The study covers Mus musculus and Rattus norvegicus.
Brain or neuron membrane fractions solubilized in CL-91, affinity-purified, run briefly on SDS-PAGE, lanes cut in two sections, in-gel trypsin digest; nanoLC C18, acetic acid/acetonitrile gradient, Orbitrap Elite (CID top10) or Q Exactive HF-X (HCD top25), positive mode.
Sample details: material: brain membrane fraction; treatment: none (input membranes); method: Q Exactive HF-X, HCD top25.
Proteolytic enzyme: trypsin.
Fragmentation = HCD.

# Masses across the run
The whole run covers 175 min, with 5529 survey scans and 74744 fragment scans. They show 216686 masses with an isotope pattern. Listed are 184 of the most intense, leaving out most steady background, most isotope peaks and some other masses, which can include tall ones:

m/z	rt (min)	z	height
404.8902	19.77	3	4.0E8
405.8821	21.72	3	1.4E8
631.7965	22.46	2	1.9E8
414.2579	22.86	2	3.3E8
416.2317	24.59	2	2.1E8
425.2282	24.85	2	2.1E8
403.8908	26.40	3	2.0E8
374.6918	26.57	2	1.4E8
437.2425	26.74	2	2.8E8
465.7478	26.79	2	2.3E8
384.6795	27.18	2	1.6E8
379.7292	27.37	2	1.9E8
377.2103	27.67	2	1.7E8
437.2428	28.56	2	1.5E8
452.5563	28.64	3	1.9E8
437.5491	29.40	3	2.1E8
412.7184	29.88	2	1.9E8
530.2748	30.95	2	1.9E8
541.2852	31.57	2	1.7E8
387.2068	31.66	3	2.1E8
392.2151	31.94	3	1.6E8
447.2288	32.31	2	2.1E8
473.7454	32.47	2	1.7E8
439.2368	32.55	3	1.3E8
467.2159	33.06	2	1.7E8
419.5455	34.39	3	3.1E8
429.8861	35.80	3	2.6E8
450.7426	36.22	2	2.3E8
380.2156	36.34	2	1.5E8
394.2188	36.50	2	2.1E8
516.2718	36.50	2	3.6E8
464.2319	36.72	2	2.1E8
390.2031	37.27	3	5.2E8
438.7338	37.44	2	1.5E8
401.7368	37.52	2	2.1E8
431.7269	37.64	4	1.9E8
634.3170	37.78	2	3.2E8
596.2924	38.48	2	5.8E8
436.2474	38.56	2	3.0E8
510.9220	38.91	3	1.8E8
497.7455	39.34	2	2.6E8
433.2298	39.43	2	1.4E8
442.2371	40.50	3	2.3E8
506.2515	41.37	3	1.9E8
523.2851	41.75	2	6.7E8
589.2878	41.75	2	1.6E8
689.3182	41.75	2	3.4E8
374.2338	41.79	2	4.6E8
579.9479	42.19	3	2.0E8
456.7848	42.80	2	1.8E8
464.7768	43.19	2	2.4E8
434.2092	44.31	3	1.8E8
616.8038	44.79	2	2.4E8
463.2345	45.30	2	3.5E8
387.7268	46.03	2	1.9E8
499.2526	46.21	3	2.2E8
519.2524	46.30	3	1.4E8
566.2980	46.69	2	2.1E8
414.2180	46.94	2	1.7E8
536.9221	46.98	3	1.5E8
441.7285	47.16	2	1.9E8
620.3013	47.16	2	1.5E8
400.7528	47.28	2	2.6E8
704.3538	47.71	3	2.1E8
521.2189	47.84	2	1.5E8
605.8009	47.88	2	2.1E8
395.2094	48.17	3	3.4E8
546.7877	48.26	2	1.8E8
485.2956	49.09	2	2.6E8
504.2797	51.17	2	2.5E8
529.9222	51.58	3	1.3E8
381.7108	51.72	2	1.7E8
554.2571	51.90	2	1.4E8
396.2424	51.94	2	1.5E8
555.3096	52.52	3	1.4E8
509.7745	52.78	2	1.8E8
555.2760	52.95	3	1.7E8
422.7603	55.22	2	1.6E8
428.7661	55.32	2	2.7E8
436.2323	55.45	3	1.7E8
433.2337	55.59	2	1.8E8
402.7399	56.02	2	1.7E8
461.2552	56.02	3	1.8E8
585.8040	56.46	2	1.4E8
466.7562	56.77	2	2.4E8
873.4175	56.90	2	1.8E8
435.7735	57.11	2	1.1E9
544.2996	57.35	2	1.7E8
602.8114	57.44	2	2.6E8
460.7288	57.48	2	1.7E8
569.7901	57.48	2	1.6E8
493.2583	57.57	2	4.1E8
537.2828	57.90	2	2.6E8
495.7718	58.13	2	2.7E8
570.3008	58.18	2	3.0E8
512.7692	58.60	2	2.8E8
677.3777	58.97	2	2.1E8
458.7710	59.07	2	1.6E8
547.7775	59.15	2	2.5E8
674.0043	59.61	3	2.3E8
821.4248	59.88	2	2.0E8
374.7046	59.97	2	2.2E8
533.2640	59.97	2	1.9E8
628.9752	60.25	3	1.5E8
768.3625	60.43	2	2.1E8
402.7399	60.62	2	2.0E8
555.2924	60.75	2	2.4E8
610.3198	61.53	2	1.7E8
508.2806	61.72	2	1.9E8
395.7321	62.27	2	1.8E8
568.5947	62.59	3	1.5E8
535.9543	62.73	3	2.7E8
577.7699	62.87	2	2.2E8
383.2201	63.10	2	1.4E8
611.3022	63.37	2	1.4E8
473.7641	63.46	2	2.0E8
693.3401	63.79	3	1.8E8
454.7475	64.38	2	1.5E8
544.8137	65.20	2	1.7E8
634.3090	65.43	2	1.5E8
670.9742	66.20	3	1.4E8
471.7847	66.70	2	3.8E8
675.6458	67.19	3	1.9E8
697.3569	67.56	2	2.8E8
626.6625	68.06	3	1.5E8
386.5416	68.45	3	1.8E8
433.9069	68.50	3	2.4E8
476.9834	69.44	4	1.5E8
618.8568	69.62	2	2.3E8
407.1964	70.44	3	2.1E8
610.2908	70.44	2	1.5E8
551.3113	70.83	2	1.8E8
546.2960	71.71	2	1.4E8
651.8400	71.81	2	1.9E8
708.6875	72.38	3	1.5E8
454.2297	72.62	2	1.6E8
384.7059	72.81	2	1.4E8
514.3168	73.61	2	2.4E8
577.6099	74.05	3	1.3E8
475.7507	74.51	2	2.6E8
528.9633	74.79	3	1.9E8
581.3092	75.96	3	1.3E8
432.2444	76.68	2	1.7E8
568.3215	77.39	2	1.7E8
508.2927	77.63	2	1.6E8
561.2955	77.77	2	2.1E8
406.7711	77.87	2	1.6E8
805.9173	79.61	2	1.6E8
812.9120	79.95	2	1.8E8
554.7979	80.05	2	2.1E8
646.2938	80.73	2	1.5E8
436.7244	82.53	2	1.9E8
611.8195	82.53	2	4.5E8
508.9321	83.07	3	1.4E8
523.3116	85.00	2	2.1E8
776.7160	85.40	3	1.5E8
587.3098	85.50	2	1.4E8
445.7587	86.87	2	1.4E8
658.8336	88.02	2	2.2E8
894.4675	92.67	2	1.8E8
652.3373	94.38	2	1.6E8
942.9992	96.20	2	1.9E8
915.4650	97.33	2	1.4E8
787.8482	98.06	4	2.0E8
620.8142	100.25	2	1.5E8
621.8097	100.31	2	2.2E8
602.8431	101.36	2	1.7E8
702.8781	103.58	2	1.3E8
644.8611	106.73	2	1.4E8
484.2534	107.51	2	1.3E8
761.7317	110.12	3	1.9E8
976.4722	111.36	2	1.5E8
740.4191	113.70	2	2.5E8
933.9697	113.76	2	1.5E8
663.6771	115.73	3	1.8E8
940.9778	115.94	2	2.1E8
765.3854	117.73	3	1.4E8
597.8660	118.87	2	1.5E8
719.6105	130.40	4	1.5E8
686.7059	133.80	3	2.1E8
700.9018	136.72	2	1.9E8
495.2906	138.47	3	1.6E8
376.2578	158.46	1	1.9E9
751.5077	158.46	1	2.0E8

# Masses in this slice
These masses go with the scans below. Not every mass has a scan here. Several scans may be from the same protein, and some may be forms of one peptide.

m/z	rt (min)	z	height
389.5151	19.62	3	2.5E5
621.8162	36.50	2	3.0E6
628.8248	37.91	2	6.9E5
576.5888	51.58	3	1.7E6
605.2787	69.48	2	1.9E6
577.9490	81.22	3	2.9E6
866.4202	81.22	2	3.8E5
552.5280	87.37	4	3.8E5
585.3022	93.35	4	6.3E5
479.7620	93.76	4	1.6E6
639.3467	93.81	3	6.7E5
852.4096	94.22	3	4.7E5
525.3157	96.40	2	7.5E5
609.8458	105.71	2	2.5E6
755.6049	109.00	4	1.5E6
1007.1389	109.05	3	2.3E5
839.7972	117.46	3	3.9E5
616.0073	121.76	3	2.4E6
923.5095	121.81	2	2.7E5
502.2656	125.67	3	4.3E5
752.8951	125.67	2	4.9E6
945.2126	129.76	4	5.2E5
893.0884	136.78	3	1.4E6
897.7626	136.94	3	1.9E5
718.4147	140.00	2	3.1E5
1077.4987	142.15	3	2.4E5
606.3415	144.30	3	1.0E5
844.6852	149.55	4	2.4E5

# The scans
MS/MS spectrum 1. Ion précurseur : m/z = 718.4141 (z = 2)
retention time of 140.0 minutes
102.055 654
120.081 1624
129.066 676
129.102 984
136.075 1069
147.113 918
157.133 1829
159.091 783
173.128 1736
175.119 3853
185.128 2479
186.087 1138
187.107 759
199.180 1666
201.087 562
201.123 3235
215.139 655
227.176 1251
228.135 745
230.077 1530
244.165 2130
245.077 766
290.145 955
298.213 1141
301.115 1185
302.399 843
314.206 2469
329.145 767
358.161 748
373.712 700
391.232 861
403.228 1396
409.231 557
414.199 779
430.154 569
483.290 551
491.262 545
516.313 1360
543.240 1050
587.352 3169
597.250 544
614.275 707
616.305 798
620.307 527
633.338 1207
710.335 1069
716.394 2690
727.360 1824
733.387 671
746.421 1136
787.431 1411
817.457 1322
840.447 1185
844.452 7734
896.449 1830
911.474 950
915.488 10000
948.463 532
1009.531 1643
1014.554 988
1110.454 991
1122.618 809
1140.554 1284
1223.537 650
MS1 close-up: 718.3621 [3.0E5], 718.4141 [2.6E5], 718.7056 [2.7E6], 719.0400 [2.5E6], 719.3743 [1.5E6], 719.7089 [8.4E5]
Interpreted peaks: E immonium = 102.06, y1-H2O+ = 129.10, Y immonium = 136.08, y1+ = 147.11, a2+ = 173.13, b2+ = 201.12, b3+ = 314.21, y4+ = 491.26, y5+ = 620.31, y6+ = 733.39, y7+ = 896.45, y8+ = 1009.53, y9+ = 1122.62
Candidate: SLLILYLENMVK (fairly high)

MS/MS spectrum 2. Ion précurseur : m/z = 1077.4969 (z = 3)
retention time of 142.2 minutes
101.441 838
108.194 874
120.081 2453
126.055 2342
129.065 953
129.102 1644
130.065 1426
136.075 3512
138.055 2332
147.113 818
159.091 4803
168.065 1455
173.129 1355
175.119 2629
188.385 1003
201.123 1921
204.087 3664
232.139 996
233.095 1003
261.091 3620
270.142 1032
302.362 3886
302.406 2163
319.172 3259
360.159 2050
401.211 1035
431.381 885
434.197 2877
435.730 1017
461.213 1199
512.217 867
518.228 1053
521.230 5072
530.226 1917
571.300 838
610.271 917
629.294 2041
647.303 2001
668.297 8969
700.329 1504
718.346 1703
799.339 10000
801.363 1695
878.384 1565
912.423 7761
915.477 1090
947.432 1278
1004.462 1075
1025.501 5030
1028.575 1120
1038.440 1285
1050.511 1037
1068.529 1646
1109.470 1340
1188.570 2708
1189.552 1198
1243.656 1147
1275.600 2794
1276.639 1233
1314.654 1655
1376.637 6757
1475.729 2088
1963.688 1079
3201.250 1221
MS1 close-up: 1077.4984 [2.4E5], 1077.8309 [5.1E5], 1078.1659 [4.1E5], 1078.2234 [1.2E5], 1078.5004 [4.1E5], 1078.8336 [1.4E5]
Interpreted peaks: F immonium = 120.08, Y immonium = 136.08, W immonium = 159.09, int(VT-CO) = 173.13, y1+ = 175.12, int(VT) = 201.12, y2+ = 232.14, a2+ = 233.10, b2+ = 261.09, y3+ = 319.17, b3+ = 360.16, y4+ = 434.20, b4+ = 461.21, y5+ = 521.23, b5-H2O+ = 530.23, b6-H2O+ = 629.29, b6+ = 647.30, y6+ = 668.30, b7-H2O+ = 700.33, b7+ = 718.35, y7+ = 799.34, b8-H2O+ = 801.36, y8+ = 912.42, b9+ = 947.43, b10+ = 1004.46, y9+ = 1025.50, y10+ = 1188.57, y11+ = 1275.60, y12+ = 1376.64, y13+ = 1475.73
Candidate: MEVTSVATQGGYGSSNWVTSYLLMFSDSGR (high)

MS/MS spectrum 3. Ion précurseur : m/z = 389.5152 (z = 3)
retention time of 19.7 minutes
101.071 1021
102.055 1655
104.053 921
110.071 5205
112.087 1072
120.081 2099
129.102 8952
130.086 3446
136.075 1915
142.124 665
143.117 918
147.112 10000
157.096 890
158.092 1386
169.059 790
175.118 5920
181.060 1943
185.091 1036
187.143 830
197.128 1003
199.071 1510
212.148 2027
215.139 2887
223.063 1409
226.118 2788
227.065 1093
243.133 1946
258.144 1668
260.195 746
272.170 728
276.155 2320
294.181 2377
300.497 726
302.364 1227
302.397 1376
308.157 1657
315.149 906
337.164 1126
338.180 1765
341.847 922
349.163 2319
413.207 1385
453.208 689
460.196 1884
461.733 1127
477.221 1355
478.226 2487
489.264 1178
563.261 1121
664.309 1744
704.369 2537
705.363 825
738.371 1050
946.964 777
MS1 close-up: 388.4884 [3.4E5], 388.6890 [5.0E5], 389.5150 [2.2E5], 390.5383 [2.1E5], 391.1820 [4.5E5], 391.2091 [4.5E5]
Interpreted peaks: a1+ = 102.06, F immonium = 120.08, y1-H2O+ = 129.10, y1-NH3+ = 130.09, y1+ = 147.11, b2-H2O+ = 227.07, y2+ = 294.18, y8+++ = 308.16, y7++ = 413.21, y8++ = 461.73, y6+ = 738.37
Candidate: EDPSSNKDFK (fairly high)

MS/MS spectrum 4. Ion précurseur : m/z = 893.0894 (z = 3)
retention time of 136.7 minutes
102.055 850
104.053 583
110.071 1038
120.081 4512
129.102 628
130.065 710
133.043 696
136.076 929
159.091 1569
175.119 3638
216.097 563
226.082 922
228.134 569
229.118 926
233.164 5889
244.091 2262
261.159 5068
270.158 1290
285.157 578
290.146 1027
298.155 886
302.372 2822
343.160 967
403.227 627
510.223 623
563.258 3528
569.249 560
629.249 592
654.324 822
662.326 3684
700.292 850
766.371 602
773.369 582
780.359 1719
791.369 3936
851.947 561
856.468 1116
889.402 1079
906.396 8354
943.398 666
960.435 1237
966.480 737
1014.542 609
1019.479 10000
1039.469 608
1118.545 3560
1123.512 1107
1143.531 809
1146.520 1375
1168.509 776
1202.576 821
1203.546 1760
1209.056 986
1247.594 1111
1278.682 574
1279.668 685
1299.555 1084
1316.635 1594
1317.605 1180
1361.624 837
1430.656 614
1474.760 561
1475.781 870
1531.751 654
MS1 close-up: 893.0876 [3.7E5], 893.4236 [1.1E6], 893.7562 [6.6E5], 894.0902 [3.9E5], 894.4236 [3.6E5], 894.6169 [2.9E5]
Interpreted peaks: E immonium = 102.06, M immonium = 104.05, H immonium = 110.07, F immonium = 120.08, C(cam) immonium = 133.04, W immonium = 159.09, y1+ = 175.12, int(NE-CO) = 216.10, int(NE-H2O) = 226.08, int(LN) = 228.13, int(EV) = 229.12, a2+ = 233.16, int(NE) = 244.09, b2+ = 261.16, int(GLN) = 285.16, y2+ = 290.15, int(NEV) = 343.16, y3+ = 403.23, y4+ = 563.26, y5+ = 662.33, y13++ = 766.37, b13++ = 780.36, y6+ = 791.37, b7+ = 889.40, y7+ = 906.40, b8+ = 960.44, y8+ = 1019.48, y9+ = 1118.55, y19++ = 1143.53, b9+ = 1146.52, b10+ = 1203.55, y20++ = 1209.06, y10+ = 1247.59, b11+ = 1316.64, y11+ = 1361.62, b12+ = 1430.66, y13+ = 1531.75
Candidate: LFMSC(cam)LHAWGLNEVLDEVC(cam)LDR (high)

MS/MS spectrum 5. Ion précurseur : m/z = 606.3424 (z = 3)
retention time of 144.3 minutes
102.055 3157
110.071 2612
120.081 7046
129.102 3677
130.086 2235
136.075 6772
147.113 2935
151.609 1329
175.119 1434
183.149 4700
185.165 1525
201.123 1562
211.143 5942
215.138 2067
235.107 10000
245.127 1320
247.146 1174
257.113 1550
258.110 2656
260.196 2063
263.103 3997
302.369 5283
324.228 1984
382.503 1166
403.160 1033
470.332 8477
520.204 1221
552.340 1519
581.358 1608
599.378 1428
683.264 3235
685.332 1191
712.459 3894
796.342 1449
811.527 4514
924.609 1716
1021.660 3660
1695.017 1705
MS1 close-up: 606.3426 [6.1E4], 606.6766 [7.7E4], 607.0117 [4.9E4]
Interpreted peaks: E immonium = 102.06, F immonium = 120.08, y1-H2O+ = 129.10, y1-NH3+ = 130.09, Y immonium = 136.08, y1+ = 147.11, int(LP-CO) = 183.15, int(LP) = 211.14, a2+ = 235.11, int(EQ) = 258.11, y2+ = 260.20, b2+ = 263.10, int(LPL) = 324.23, y4+ = 470.33, b4+ = 520.20, int(PLVIE) = 552.34, y5-H2O+ = 581.36, y5+ = 599.38, b5+ = 683.26, y6+ = 712.46, b6+ = 796.34, y7+ = 811.53, y8+ = 924.61, y9+ = 1021.66
Candidate: DFEQYLPLVIEPLIK (high)

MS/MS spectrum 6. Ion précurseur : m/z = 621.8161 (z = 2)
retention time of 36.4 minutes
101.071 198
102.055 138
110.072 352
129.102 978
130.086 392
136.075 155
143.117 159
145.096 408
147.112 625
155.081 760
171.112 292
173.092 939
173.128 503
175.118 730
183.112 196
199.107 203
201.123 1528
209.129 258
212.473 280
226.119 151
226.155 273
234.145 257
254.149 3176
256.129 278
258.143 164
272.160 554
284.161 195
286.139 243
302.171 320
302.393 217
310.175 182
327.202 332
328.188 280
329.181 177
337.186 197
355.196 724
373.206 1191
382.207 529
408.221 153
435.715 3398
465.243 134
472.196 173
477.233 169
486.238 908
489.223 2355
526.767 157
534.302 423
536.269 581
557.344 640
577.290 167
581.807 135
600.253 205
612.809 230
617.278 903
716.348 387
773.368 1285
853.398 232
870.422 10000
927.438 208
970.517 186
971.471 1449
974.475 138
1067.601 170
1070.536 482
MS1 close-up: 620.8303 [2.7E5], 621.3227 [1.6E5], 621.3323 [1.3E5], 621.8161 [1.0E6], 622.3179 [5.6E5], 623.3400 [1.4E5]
Interpreted peaks: Q immonium = 101.07, a2+ = 145.10, b2-H2O+ = 155.08, int(TP-CO) = 171.11, b2+ = 173.09, int(TV-CO) = 173.13, y1+ = 175.12, int(TV-H2O) = 183.11, int(TP) = 199.11, int(TV) = 201.12, int(QP) = 226.12, b3-H2O+ = 254.15, int(TPG) = 256.13, b3+ = 272.16, int(TVT-H2O) = 284.16, int(TVT) = 302.17, b4-H2O+ = 355.20, b4+ = 373.21, int(PGVQ) = 382.21, y8++ = 435.72, y4-NH3+ = 472.20, y9-H2O++ = 477.23, y9++ = 486.24, y4+ = 489.22, y10-H2O++ = 526.77, y11-H2O++ = 577.29, y5-NH3+ = 600.25, prec-H2O++ = 612.81, y5+ = 617.28, y6+ = 716.35, y7+ = 773.37, y8-NH3+ = 853.40, y8+ = 870.42, y9+ = 971.47, y10+ = 1070.54
Candidate: ATVTPGVQPGC(cam)R (high)

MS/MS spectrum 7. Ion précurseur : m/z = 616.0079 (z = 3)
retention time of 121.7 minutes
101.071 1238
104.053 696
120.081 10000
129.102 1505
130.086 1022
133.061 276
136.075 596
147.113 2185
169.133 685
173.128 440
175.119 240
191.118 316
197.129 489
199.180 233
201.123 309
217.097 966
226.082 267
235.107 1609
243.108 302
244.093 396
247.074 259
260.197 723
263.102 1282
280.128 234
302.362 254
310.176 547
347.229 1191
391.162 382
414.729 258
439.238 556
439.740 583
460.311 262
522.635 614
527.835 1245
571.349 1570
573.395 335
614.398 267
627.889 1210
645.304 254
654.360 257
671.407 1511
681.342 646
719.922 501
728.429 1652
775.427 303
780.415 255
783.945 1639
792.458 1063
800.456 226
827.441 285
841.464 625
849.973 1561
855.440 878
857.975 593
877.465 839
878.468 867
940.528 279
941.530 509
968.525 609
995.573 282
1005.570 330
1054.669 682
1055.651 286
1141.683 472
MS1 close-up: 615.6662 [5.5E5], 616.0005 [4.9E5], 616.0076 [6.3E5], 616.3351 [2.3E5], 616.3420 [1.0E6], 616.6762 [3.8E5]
Interpreted peaks: Q immonium = 101.07, F immonium = 120.08, y1-H2O+ = 129.10, y1-NH3+ = 130.09, y1+ = 147.11, int(SL-CO) = 173.13, int(SL) = 201.12, a2+ = 235.11, int(QN) = 243.11, int(DQ) = 244.09, y2+ = 260.20, b2+ = 263.10, y3+ = 347.23, b3+ = 391.16, y4+ = 460.31, y9++ = 527.84, y10++ = 571.35, y5+ = 573.40, y11++ = 627.89, y12++ = 671.41, y13-NH3++ = 719.92, y13++ = 728.43, y14-NH3++ = 783.95, y14++ = 792.46, y15++ = 849.97, y9+ = 1054.67, y10+ = 1141.68
Candidate: FDQNSLSPIRDIISLK (high)

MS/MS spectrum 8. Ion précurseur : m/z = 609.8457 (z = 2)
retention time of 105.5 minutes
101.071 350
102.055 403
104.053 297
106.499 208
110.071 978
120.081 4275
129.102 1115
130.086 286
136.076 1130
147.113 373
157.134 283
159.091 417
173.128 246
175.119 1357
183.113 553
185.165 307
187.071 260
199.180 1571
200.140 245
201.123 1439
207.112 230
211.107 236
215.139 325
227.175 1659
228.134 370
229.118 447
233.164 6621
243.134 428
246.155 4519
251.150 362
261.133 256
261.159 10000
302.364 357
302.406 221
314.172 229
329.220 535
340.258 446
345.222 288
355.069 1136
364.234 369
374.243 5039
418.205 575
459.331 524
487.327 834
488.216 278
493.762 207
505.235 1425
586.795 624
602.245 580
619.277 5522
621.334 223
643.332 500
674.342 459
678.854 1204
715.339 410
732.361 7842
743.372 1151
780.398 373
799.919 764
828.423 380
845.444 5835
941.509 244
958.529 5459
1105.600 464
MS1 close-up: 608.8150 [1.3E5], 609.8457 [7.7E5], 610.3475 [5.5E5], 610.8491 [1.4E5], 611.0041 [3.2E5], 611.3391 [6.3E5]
Interpreted peaks: F immonium = 120.08, y1+ = 175.12, int(DA) = 187.07, int(LL-CO) = 199.18, int(IN-CO) = 200.14, int(LL) = 227.18, int(IN) = 228.13, a2+ = 233.16, y2+ = 246.16, b2+ = 261.16, int(LLI) = 340.26, b3+ = 374.24, y4+ = 418.21, a4+ = 459.33, b4+ = 487.33, y5+ = 505.24, y6-NH3+ = 602.25, y6+ = 619.28, y7-NH3+ = 715.34, y7+ = 732.36, y8-NH3+ = 828.42, y8+ = 845.44, y9-NH3+ = 941.51, y9+ = 958.53, y10+ = 1105.60
Candidate: LFLLINSGDAR (high)

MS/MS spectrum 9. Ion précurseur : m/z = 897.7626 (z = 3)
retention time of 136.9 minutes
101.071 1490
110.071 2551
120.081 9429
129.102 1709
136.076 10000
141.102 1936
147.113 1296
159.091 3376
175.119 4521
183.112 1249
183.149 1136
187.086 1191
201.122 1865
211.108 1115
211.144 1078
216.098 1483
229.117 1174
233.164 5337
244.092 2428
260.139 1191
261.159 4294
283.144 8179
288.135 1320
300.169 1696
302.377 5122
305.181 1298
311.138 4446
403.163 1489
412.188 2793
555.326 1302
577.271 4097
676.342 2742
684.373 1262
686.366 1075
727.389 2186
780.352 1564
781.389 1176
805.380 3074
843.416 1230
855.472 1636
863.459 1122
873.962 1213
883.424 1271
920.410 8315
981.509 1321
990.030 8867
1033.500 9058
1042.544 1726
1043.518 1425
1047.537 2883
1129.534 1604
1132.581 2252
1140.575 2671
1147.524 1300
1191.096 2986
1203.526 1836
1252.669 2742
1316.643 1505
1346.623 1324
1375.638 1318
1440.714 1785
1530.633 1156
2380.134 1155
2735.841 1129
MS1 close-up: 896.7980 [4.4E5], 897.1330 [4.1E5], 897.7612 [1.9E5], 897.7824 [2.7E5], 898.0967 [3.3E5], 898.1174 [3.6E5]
Interpreted peaks: H immonium = 110.07, F immonium = 120.08, W immonium = 159.09, y1+ = 175.12, a2+ = 233.16, b2+ = 261.16, int(EVC(pam)) = 403.16, y4+ = 577.27, y5+ = 676.34, b13++ = 780.35, y6+ = 805.38, y7+ = 920.41, y8+ = 1033.50, y9+ = 1132.58, b10+ = 1203.53, b11+ = 1316.64, y11+ = 1375.64
Candidate: LFMSC(cam)LHAWGLNEVLDEVC(pam)LDR (low)

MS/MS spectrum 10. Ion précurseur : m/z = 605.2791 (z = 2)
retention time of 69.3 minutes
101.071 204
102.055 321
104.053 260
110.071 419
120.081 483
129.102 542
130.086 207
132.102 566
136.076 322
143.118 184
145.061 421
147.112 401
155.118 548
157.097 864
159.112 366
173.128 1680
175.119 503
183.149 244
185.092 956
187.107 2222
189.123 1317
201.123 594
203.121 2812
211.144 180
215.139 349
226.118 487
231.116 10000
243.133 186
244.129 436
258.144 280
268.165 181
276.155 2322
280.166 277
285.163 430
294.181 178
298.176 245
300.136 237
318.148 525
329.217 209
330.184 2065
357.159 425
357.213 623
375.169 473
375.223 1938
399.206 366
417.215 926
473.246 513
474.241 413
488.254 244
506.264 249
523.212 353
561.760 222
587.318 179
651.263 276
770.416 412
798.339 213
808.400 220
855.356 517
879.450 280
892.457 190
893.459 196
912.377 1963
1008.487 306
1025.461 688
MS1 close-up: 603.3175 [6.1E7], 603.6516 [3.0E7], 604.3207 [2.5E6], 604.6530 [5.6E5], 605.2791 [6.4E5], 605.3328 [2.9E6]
Interpreted peaks: Q immonium = 101.07, M immonium = 104.05, F immonium = 120.08, a2+ = 157.10, y1+ = 175.12, b2+ = 185.09, b3-H2O+ = 280.17, b3+ = 298.18, y4+ = 523.21, y10++ = 561.76, y5+ = 651.26, y6+ = 798.34, y7+ = 855.36, y8+ = 912.38, y9+ = 1025.46
Candidate: SPLGGFQGC(cam)MR (high)

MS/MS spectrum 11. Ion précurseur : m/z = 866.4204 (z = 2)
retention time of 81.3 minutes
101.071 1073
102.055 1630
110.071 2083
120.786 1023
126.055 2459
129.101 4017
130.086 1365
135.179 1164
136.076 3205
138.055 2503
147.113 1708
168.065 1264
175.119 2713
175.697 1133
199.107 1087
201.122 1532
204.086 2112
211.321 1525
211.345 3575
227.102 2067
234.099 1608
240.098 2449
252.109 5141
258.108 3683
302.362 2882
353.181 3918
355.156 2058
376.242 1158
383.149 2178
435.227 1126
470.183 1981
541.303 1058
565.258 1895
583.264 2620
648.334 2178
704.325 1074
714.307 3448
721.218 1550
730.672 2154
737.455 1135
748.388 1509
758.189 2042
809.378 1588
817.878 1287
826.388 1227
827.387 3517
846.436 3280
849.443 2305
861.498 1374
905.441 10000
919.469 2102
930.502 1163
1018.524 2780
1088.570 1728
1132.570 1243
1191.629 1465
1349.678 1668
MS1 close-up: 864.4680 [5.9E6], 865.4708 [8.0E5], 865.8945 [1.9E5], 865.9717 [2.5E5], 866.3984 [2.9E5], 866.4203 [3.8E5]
Interpreted peaks: Q immonium = 101.07, H immonium = 110.07, y1-H2O+ = 129.10, y1-NH3+ = 130.09, Y immonium = 136.08, y1+ = 147.11, b3-H2O+ = 234.10, b3+ = 252.11, a4+ = 355.16, b4+ = 383.15, b5+ = 470.18, b6-H2O+ = 565.26, b6+ = 583.26, b7+ = 714.31, b8+ = 827.39, y9+ = 905.44, y10+ = 1018.52, y13+ = 1349.68
Candidate: GGHMSLMLPGYNQAAGK (high)

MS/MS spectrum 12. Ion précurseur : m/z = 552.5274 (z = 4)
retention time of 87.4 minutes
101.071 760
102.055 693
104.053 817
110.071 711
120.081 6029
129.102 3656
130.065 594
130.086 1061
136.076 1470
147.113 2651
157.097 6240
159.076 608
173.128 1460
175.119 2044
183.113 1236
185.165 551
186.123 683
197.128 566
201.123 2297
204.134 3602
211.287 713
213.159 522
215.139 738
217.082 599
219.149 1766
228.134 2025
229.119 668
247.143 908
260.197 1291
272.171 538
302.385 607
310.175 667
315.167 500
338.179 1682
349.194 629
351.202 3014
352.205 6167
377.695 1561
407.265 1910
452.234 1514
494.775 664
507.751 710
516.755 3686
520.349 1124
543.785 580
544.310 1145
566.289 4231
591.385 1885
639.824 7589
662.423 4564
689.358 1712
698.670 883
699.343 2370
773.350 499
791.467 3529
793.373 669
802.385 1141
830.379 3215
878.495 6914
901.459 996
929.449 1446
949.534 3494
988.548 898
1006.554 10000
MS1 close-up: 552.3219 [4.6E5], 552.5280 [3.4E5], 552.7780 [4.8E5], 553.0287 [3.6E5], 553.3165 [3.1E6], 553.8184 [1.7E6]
Interpreted peaks: E immonium = 102.06, M immonium = 104.05, F immonium = 120.08, y1+ = 175.12, b2+ = 228.13, y5++ = 338.18, y7++ = 452.23, y8-H2O++ = 507.75, y8++ = 516.76, y9++ = 566.29, y10++ = 639.82, y11++ = 689.36, y17+++ = 698.67, b6+ = 699.34, y6-NH3+ = 773.35, a7+ = 802.39, b7+ = 830.38, a8+ = 901.46, b8+ = 929.45
Candidate: INREEGMVFVEIDENTRR (high)
Further peaks fit a co-eluting peptide: VGASEAALFLK (2+), giving y1+ = 147.11, b2+ = 157.10, y2+ = 260.20, b4+ = 315.17, y3+ = 407.27, y4+ = 520.35, y5+ = 591.39, y6+ = 662.42, y7+ = 791.47, y8+ = 878.50, y9+ = 949.53, y10+ = 1006.55

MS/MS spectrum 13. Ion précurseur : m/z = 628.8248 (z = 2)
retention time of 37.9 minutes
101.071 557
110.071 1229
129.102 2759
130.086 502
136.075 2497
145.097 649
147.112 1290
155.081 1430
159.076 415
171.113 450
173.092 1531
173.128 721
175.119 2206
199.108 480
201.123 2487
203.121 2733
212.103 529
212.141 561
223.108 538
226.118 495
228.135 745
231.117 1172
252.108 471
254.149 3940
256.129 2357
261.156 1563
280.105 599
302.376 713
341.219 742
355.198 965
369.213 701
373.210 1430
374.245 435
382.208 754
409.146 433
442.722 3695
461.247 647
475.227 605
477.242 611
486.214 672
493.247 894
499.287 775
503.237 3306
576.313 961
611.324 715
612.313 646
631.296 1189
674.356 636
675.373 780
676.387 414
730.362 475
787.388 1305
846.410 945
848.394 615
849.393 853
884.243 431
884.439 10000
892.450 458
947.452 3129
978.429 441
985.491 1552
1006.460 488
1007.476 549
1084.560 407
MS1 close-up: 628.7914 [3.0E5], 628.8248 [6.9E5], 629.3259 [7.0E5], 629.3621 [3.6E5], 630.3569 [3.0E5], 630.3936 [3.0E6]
Against scan 6, the neutral mass is about 14.02 Da heavier. Shared peaks include that scan's b2+, b4+ and y1+. Moved by the same mass: that scan's y4+ to 503.24, y5+ to 631.30, y6+ to 730.36, y7+ to 787.39, y8+ to 884.44.
Interpreted peaks: Q immonium = 101.07, a2+ = 145.10, b2-H2O+ = 155.08, int(TP-CO) = 171.11, b2+ = 173.09, int(TV-CO) = 173.13, y1+ = 175.12, int(TP) = 199.11, int(TV) = 201.12, int(QP) = 226.12, int(VQ) = 228.14, b3-H2O+ = 254.15, int(TPG) = 256.13, b4-H2O+ = 355.20, b4+ = 373.21, int(PGVQ) = 382.21, y8++ = 442.72, y4-NH3+ = 486.21, y9++ = 493.25, y4+ = 503.24, y5+ = 631.30, y6+ = 730.36, y7+ = 787.39, y8+ = 884.44, y9+ = 985.49, y10+ = 1084.56
Candidate: ATVTPGVQPGC(pam)R (medium)

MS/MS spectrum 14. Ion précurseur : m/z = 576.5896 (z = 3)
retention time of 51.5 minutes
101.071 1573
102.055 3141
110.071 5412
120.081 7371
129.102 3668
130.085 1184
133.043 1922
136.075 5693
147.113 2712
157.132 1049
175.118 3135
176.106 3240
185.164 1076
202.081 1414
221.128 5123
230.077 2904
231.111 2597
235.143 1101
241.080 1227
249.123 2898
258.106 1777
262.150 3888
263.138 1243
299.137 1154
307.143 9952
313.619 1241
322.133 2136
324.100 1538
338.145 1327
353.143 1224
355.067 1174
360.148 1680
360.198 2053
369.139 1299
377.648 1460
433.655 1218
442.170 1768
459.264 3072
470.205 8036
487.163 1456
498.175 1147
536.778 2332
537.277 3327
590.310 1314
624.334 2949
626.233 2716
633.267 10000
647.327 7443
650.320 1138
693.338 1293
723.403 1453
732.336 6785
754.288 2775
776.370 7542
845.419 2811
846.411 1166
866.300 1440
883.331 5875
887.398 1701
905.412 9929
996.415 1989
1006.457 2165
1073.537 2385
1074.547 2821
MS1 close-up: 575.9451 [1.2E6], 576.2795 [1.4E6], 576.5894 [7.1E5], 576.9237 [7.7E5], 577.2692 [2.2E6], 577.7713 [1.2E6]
Interpreted peaks: Q immonium = 101.07, E immonium = 102.06, H immonium = 110.07, y1-H2O+ = 129.10, y1-NH3+ = 130.09, C(cam) immonium = 133.04, Y immonium = 136.08, y1+ = 147.11, int(VY-CO) = 235.14, int(QE) = 258.11, int(VY) = 263.14, y2+ = 307.14, b5++ = 313.62, int(YC(cam)) = 324.10, b3+ = 338.15, b6-NH3++ = 369.14, b6++ = 377.65, b7-NH3++ = 433.66, b7++ = 442.17, y3+ = 470.21, int(YYC(cam)) = 487.16, b4+ = 498.18, b5+ = 626.23, y4+ = 633.27, y5+ = 732.34, b6+ = 754.29, y6+ = 845.42, y6+ isotope = 846.41, b7-NH3+ = 866.30, b7+ = 883.33, b8+ = 996.42
Candidate: AEHC(cam)QQELVYYC(cam)K (high)

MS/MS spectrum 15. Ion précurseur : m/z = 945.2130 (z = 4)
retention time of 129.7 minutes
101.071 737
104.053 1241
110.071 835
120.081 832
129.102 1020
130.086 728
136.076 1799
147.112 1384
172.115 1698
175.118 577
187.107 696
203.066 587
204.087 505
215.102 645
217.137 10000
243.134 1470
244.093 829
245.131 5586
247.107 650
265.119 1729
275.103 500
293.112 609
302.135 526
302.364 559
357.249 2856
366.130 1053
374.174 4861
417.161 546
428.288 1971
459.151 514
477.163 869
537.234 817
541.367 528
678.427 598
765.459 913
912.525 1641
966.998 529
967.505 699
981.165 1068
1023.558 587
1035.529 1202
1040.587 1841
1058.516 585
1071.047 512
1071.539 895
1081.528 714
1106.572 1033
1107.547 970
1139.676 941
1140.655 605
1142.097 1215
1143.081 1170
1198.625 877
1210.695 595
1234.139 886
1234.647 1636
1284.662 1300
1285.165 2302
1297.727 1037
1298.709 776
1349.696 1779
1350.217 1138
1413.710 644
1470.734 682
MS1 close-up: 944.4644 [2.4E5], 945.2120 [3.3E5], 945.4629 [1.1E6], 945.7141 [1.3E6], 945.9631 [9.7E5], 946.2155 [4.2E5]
Interpreted peaks: Q immonium = 101.07, M immonium = 104.05, H immonium = 110.07, F immonium = 120.08, y1-H2O+ = 129.10, y1-NH3+ = 130.09, Y immonium = 136.08, y1+ = 147.11, int(DV-CO) = 187.11, int(SD) = 203.07, int(DV) = 215.10, a2+ = 217.14, int(LE) = 243.13, int(DQ) = 244.09, b2+ = 245.13, int(EY-CO) = 265.12, int(EY-H2O) = 275.10, int(EY) = 293.11, int(SDV) = 302.14, y3+ = 357.25, int(YSD) = 366.13, b3+ = 374.17, int(SDVD) = 417.16, y4+ = 428.29, b4+ = 537.23, y5+ = 541.37, y6+ = 678.43, y7+ = 765.46, y8+ = 912.53, y18++ = 967.00, y18++ isotope = 967.51, y9-NH3+ = 1023.56, y19++ = 1035.53, y9+ = 1040.59, y20++ = 1071.05, y20++ isotope = 1071.54, y21++ = 1106.57, y22++ = 1142.10, y23++ = 1198.63, y11+ = 1210.70, y24++ = 1234.14, y24++ isotope = 1234.65, y25++ = 1284.66, y25++ isotope = 1285.17, y12+ = 1297.73, y12+ isotope = 1298.71, y28++ = 1470.73
Candidate: MLEYSDVDQETALAAAHGFTGC(cam)LSAVQFSHIAPLK (high)

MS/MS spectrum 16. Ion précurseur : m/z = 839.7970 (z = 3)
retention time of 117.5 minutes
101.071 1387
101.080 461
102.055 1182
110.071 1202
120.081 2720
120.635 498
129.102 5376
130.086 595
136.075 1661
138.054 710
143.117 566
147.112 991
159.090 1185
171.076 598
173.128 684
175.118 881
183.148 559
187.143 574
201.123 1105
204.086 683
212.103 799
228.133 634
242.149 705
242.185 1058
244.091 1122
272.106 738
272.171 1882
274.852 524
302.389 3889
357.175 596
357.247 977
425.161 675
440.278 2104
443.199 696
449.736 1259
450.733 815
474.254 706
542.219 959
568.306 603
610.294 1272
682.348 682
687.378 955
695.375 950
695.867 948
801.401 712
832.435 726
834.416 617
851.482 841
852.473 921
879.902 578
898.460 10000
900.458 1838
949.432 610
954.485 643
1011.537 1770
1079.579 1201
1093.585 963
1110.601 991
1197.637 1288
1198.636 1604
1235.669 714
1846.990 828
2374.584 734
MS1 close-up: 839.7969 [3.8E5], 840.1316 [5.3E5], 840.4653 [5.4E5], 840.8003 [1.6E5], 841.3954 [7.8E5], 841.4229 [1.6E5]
Interpreted peaks: Q immonium = 101.07, E immonium = 102.06, y1-H2O+ = 129.10, y1-NH3+ = 130.09, y1+ = 147.11, int(AGI) = 242.15, y2-H2O+ = 242.19, int(IDQ) = 357.18, y3+ = 357.25, y8++ = 449.74, int(PNSNE) = 542.22, y6+ = 687.38, b13-H2O++ = 695.38, b13-NH3++ = 695.87, y7+ = 801.40, b8+ = 851.48, b8+ isotope = 852.47, y8+ = 898.46, y9+ = 1011.54, b10+ = 1079.58, y10-NH3+ = 1093.59, y10+ = 1110.60, y11+ = 1197.64, y11+ isotope = 1198.64
Candidate: LK(me)PC(cam)PAGIIDQLSVIPNSNEPLK (very low) or LKPC(cam)PAGIID(me)QLSVIPNSNEPLK (very low)
These differ only in where the modification sits.

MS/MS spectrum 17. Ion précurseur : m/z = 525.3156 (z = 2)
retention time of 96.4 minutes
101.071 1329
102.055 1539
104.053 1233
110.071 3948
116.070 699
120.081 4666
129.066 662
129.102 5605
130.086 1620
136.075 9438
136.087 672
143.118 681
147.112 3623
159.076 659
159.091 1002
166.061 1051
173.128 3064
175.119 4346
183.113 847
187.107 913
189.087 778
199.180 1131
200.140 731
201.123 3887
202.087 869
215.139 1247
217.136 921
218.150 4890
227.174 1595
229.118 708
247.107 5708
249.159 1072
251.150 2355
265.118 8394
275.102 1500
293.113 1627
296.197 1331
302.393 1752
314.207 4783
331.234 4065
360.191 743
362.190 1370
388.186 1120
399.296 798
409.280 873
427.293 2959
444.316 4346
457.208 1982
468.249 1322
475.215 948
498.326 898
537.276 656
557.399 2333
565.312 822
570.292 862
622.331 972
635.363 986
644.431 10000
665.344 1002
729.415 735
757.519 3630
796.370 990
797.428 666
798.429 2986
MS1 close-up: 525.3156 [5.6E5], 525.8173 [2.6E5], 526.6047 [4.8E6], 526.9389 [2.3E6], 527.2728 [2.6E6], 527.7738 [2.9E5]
Interpreted peaks: a1+ = 102.06, y1-H2O+ = 129.10, y1-NH3+ = 130.09, Y immonium = 136.08, y1+ = 147.11, int(II-CO) = 199.18, y2-H2O+ = 200.14, y2-NH3+ = 201.12, y2+ = 218.15, int(II) = 227.17, a2+ = 265.12, b2-H2O+ = 275.10, b2+ = 293.11, y3-NH3+ = 314.21, y3+ = 331.23, b3-H2O+ = 388.19, y4-NH3+ = 427.29, y4+ = 444.32, b4-H2O+ = 475.22, y5+ = 557.40, y6+ = 644.43, y7+ = 757.52
Candidate: EYLSIIIAK (high)

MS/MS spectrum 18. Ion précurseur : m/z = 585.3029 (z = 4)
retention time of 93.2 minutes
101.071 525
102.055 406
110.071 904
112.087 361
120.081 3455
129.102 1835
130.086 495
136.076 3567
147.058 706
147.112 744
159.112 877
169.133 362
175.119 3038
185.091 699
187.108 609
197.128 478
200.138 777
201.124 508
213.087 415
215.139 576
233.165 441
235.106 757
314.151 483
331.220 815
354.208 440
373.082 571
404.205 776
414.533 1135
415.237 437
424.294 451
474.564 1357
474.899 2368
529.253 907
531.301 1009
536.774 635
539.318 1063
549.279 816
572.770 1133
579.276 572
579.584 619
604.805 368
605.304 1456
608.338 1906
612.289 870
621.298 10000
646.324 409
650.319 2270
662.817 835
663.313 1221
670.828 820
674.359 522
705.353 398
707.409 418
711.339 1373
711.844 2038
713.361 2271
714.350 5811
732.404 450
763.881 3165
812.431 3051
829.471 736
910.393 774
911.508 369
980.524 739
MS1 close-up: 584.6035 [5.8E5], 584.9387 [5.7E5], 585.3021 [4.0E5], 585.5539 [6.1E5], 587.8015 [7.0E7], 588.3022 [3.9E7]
Interpreted peaks: no ion series assigned
Candidate: none found

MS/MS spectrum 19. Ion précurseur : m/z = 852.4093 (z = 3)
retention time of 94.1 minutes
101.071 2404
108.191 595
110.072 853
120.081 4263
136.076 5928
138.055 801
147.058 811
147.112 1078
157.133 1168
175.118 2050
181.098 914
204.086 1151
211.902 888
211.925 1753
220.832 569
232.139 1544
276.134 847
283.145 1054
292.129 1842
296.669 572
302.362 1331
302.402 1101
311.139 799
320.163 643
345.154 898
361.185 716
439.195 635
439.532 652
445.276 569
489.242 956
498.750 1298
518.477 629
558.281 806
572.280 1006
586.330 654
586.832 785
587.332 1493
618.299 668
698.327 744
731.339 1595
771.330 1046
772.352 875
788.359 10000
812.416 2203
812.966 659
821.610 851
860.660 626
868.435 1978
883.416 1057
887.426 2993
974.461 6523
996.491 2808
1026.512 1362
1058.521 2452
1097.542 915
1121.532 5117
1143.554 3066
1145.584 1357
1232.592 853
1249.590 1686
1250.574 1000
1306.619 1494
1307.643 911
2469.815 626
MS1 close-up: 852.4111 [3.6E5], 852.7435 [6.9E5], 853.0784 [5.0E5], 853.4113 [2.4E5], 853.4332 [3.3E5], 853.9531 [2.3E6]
Interpreted peaks: Q immonium = 101.07, H immonium = 110.07, F immonium = 120.08, Y immonium = 136.08, a2+ = 157.13, y1+ = 175.12, y3++ = 181.10, y2+ = 232.14, int(QF) = 276.13, int(FY-CO) = 283.15, int(YQ) = 292.13, int(FY) = 311.14, y3+ = 361.19, int(QFY) = 439.20, y4+ = 489.24, b9++ = 498.75, b10++ = 572.28, b6+ = 698.33, y6+ = 731.34, y7-NH3+ = 771.33, y7+ = 788.36, b8+ = 868.44, y8+ = 887.43, y9+ = 974.46, b9+ = 996.49, y10+ = 1121.53, b10+ = 1143.55, y11+ = 1249.59, y11+ isotope = 1250.57, b11+ = 1306.62, b11+ isotope = 1307.64
Candidate: LAC(pam)THTGIQFYQFSVGNQQEGR (medium)

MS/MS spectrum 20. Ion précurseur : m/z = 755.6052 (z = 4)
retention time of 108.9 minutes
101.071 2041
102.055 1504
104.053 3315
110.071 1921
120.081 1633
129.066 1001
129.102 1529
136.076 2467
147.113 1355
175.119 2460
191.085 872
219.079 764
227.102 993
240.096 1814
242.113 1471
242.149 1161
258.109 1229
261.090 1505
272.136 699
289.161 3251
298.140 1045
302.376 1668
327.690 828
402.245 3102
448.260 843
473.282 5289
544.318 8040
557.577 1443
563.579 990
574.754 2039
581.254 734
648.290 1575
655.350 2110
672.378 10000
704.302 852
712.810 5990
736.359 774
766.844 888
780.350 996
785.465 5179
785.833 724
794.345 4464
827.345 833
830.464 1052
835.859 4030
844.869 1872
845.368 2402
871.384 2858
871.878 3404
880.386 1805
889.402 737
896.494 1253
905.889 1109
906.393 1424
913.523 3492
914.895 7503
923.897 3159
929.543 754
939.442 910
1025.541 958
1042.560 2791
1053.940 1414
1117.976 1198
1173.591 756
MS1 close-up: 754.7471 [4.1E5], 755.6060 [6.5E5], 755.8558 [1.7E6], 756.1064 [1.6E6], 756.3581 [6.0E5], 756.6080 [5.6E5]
Interpreted peaks: Q immonium = 101.07, E immonium = 102.06, M immonium = 104.05, H immonium = 110.07, F immonium = 120.08, Y immonium = 136.08, y1+ = 175.12, int(SM-CO) = 191.09, int(SM) = 219.08, int(EQ-H2O) = 240.10, int(QL) = 242.15, int(EQ) = 258.11, int(ME) = 261.09, y2-NH3+ = 272.14, y2+ = 289.16, y3+ = 402.25, y4+ = 473.28, y5+ = 544.32, b15+++ = 563.58, b11++ = 574.75, b12++ = 648.29, y6-NH3+ = 655.35, y6+ = 672.38, b13-NH3++ = 704.30, b13++ = 712.81, y7+ = 785.47, b14-NH3++ = 785.83, b14++ = 794.35, b15-H2O++ = 835.86, b15++ = 844.87, b15++ isotope = 845.37, b16-H2O++ = 871.38, b16-NH3++ = 871.88, b16++ = 880.39, y8-NH3+ = 896.49, y8+ = 913.52, b17-H2O++ = 914.90, b17++ = 923.90, y9-NH3+ = 1025.54, y9+ = 1042.56, b19++ = 1053.94, b20++ = 1117.98, y10+ = 1173.59
Candidate: NTHSENAHTGVFEYTASMEQLQAAINR (high)

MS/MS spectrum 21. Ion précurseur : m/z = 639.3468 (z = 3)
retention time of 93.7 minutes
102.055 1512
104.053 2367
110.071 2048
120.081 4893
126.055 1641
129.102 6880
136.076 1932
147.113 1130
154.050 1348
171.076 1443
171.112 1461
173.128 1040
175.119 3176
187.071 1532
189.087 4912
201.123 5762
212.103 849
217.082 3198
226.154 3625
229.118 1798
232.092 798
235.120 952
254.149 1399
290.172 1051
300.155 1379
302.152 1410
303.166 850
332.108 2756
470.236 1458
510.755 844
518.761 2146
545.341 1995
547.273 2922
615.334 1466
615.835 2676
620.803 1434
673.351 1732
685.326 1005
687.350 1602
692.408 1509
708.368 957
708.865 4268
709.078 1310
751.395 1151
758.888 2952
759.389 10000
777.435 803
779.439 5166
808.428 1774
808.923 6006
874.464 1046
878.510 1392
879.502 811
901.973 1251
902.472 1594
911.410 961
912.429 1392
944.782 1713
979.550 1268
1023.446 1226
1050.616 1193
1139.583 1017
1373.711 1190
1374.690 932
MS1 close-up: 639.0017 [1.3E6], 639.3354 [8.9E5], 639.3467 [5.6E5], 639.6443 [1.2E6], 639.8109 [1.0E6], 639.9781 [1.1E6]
Interpreted peaks: M immonium = 104.05, H immonium = 110.07, F immonium = 120.08, b2+ = 171.11, y1+ = 175.12, b3+ = 302.15, b9-H2O++ = 510.76, y5+ = 545.34, y12++ = 687.35, y6+ = 692.41, y13++ = 751.40, b7+ = 777.44, y7+ = 779.44, y8+ = 878.51, y8+ isotope = 879.50, y16++ = 901.97, y16++ isotope = 902.47, y9+ = 979.55, y10+ = 1139.58, y12+ = 1373.71
Candidate: LGMLKPHC(cam)TVSFGLLSR (high)

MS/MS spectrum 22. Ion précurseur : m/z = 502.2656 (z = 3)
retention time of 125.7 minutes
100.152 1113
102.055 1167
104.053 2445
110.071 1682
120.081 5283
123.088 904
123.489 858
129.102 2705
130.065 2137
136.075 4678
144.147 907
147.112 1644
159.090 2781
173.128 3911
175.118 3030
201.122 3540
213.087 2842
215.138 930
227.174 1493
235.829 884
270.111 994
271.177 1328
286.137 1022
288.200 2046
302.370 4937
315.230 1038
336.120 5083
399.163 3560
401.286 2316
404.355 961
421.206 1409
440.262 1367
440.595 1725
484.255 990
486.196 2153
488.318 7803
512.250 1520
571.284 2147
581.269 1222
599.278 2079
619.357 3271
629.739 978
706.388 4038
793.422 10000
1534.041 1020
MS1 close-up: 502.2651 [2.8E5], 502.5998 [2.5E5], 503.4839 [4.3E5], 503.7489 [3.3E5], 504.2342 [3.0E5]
Interpreted peaks: M immonium = 104.05, W immonium = 159.09, a2+ = 173.13, y1+ = 175.12, b2+ = 201.12, int(PD) = 213.09, int(II) = 227.17, y2-NH3+ = 271.18, y2+ = 288.20, int(PDW) = 399.16, y3+ = 401.29, int(SPDW) = 486.20, y4+ = 488.32, int(PDWI) = 512.25, a5+ = 571.28, b5-H2O+ = 581.27, b5+ = 599.28, y5+ = 619.36, y6+ = 706.39, y7+ = 793.42
Candidate: ISPDWISSMSIIR (high)

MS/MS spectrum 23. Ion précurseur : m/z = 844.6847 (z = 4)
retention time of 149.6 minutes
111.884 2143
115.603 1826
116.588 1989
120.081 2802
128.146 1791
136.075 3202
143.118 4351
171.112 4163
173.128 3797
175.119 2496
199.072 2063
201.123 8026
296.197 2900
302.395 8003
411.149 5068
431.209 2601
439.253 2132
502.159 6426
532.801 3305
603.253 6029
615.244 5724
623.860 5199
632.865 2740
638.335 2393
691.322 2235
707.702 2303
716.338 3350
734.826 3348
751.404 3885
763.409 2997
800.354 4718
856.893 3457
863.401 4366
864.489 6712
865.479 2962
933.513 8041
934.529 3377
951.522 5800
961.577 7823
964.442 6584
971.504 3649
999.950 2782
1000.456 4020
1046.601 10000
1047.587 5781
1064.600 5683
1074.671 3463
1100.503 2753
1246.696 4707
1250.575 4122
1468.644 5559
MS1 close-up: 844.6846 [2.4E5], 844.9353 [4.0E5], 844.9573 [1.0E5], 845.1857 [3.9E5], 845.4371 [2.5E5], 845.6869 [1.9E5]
Interpreted peaks: F immonium = 120.08, a2+ = 143.12, b2+ = 171.11, int(VT-CO) = 173.13, int(VT) = 201.12, y3+ = 431.21, b10++ = 532.80, y5+ = 603.25, b12-H2O++ = 623.86, b12++ = 632.87, y12++ = 691.32, y6+ = 716.34, y13++ = 734.83, b7+ = 751.40, y14++ = 800.35, y15++ = 856.89, y7+ = 863.40, b8+ = 864.49, b8+ isotope = 865.48, b9-H2O+ = 933.51, b9-H2O+ isotope = 934.53, b9+ = 951.52, y8+ = 964.44, y18++ = 999.95, y18++ isotope = 1000.46, b10-H2O+ = 1046.60, b10-NH3+ = 1047.59, b10+ = 1064.60, b12-H2O+ = 1246.70, y11+ = 1250.58, y13+ = 1468.64
Candidate: AVTTQHLLSIISLANTLMSMTNATFIGDHM(ox)K (high)

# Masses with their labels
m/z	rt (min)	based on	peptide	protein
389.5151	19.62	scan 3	EDPSSNKDFK	Dennd5a
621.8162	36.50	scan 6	ATVTPGVQPGC(cam)R	Cntnap4
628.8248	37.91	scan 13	ATVTPGVQPGC(pam)R (uncertain)	Cntnap4, if the peptide is right
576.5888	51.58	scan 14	AEHC(cam)QQELVYYC(cam)K	Cntnap4
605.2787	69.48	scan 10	SPLGGFQGC(cam)MR	Cntnap4
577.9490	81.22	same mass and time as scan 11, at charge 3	GGHMSLMLPGYNQAAGK	Wdr7
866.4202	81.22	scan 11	GGHMSLMLPGYNQAAGK	Wdr7
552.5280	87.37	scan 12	INREEGMVFVEIDENTRR	Cntnap4
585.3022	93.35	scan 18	unassigned	-
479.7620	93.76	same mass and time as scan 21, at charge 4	LGMLKPHC(cam)TVSFGLLSR	Wdr7
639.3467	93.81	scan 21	LGMLKPHC(cam)TVSFGLLSR	Wdr7
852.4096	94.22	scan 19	LAC(pam)THTGIQFYQFSVGNQQEGR (uncertain)	Wdr7, if the peptide is right
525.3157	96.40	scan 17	EYLSIIIAK	Cntnap4
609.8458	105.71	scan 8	LFLLINSGDAR	Cntnap4
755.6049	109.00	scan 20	NTHSENAHTGVFEYTASMEQLQAAINR	Cntnap4
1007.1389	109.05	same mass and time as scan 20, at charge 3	NTHSENAHTGVFEYTASMEQLQAAINR	Cntnap4
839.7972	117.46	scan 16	LK(me)PC(cam)PAGIIDQLSVIPNSNEPLK (only a guess)	Wdr7, if the peptide is right
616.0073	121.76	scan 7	FDQNSLSPIRDIISLK	Cntnap4
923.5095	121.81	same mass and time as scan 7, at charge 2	FDQNSLSPIRDIISLK	Cntnap4
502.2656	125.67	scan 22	ISPDWISSMSIIR	Wdr7
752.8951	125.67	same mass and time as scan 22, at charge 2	ISPDWISSMSIIR	Wdr7
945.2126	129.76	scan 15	MLEYSDVDQETALAAAHGFTGC(cam)LSAVQFSHIAPLK	Cntnap4
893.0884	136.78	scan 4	LFMSC(cam)LHAWGLNEVLDEVC(cam)LDR	Wdr7
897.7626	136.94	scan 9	LFMSC(cam)LHAWGLNEVLDEVC(pam)LDR (only a guess)	Wdr7, if the peptide is right
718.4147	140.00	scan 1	SLLILYLENMVK	Ranbp6
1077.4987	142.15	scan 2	MEVTSVATQGGYGSSNWVTSYLLMFSDSGR	Cntnap4
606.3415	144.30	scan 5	DFEQYLPLVIEPLIK	Ranbp6
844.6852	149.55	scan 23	AVTTQHLLSIISLANTLMSMTNATFIGDHM(ox)K	Wdr7

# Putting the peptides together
- Scans 1 and 5: 2 peptides of Ran-binding protein 6 (Ranbp6, Q8BIV3). These scans cover residues 484-495 and 626-640 of its 1105 residues.
- Scans 2, 6, 7, 8, 10, 12, 14, 15, 17 and 20: 10 peptides of Contactin-associated protein-like 4 (Cntnap4, Q99P47). These scans cover residues 91-120, 198-213, 243-253, 509-519, 648-687, 950-961, 1066-1074, 1110-1127 and 1148-1182 of its 1310 residues. Scan 13 may belong here too.
- Scans 4, 11, 21, 22 and 23: 5 peptides of WD repeat-containing protein 7 (Wdr7, Q920I9). These scans cover residues 156-168, 802-857 and 885-915 of its 1489 residues. Scans 9, 16 and 19 may belong here too.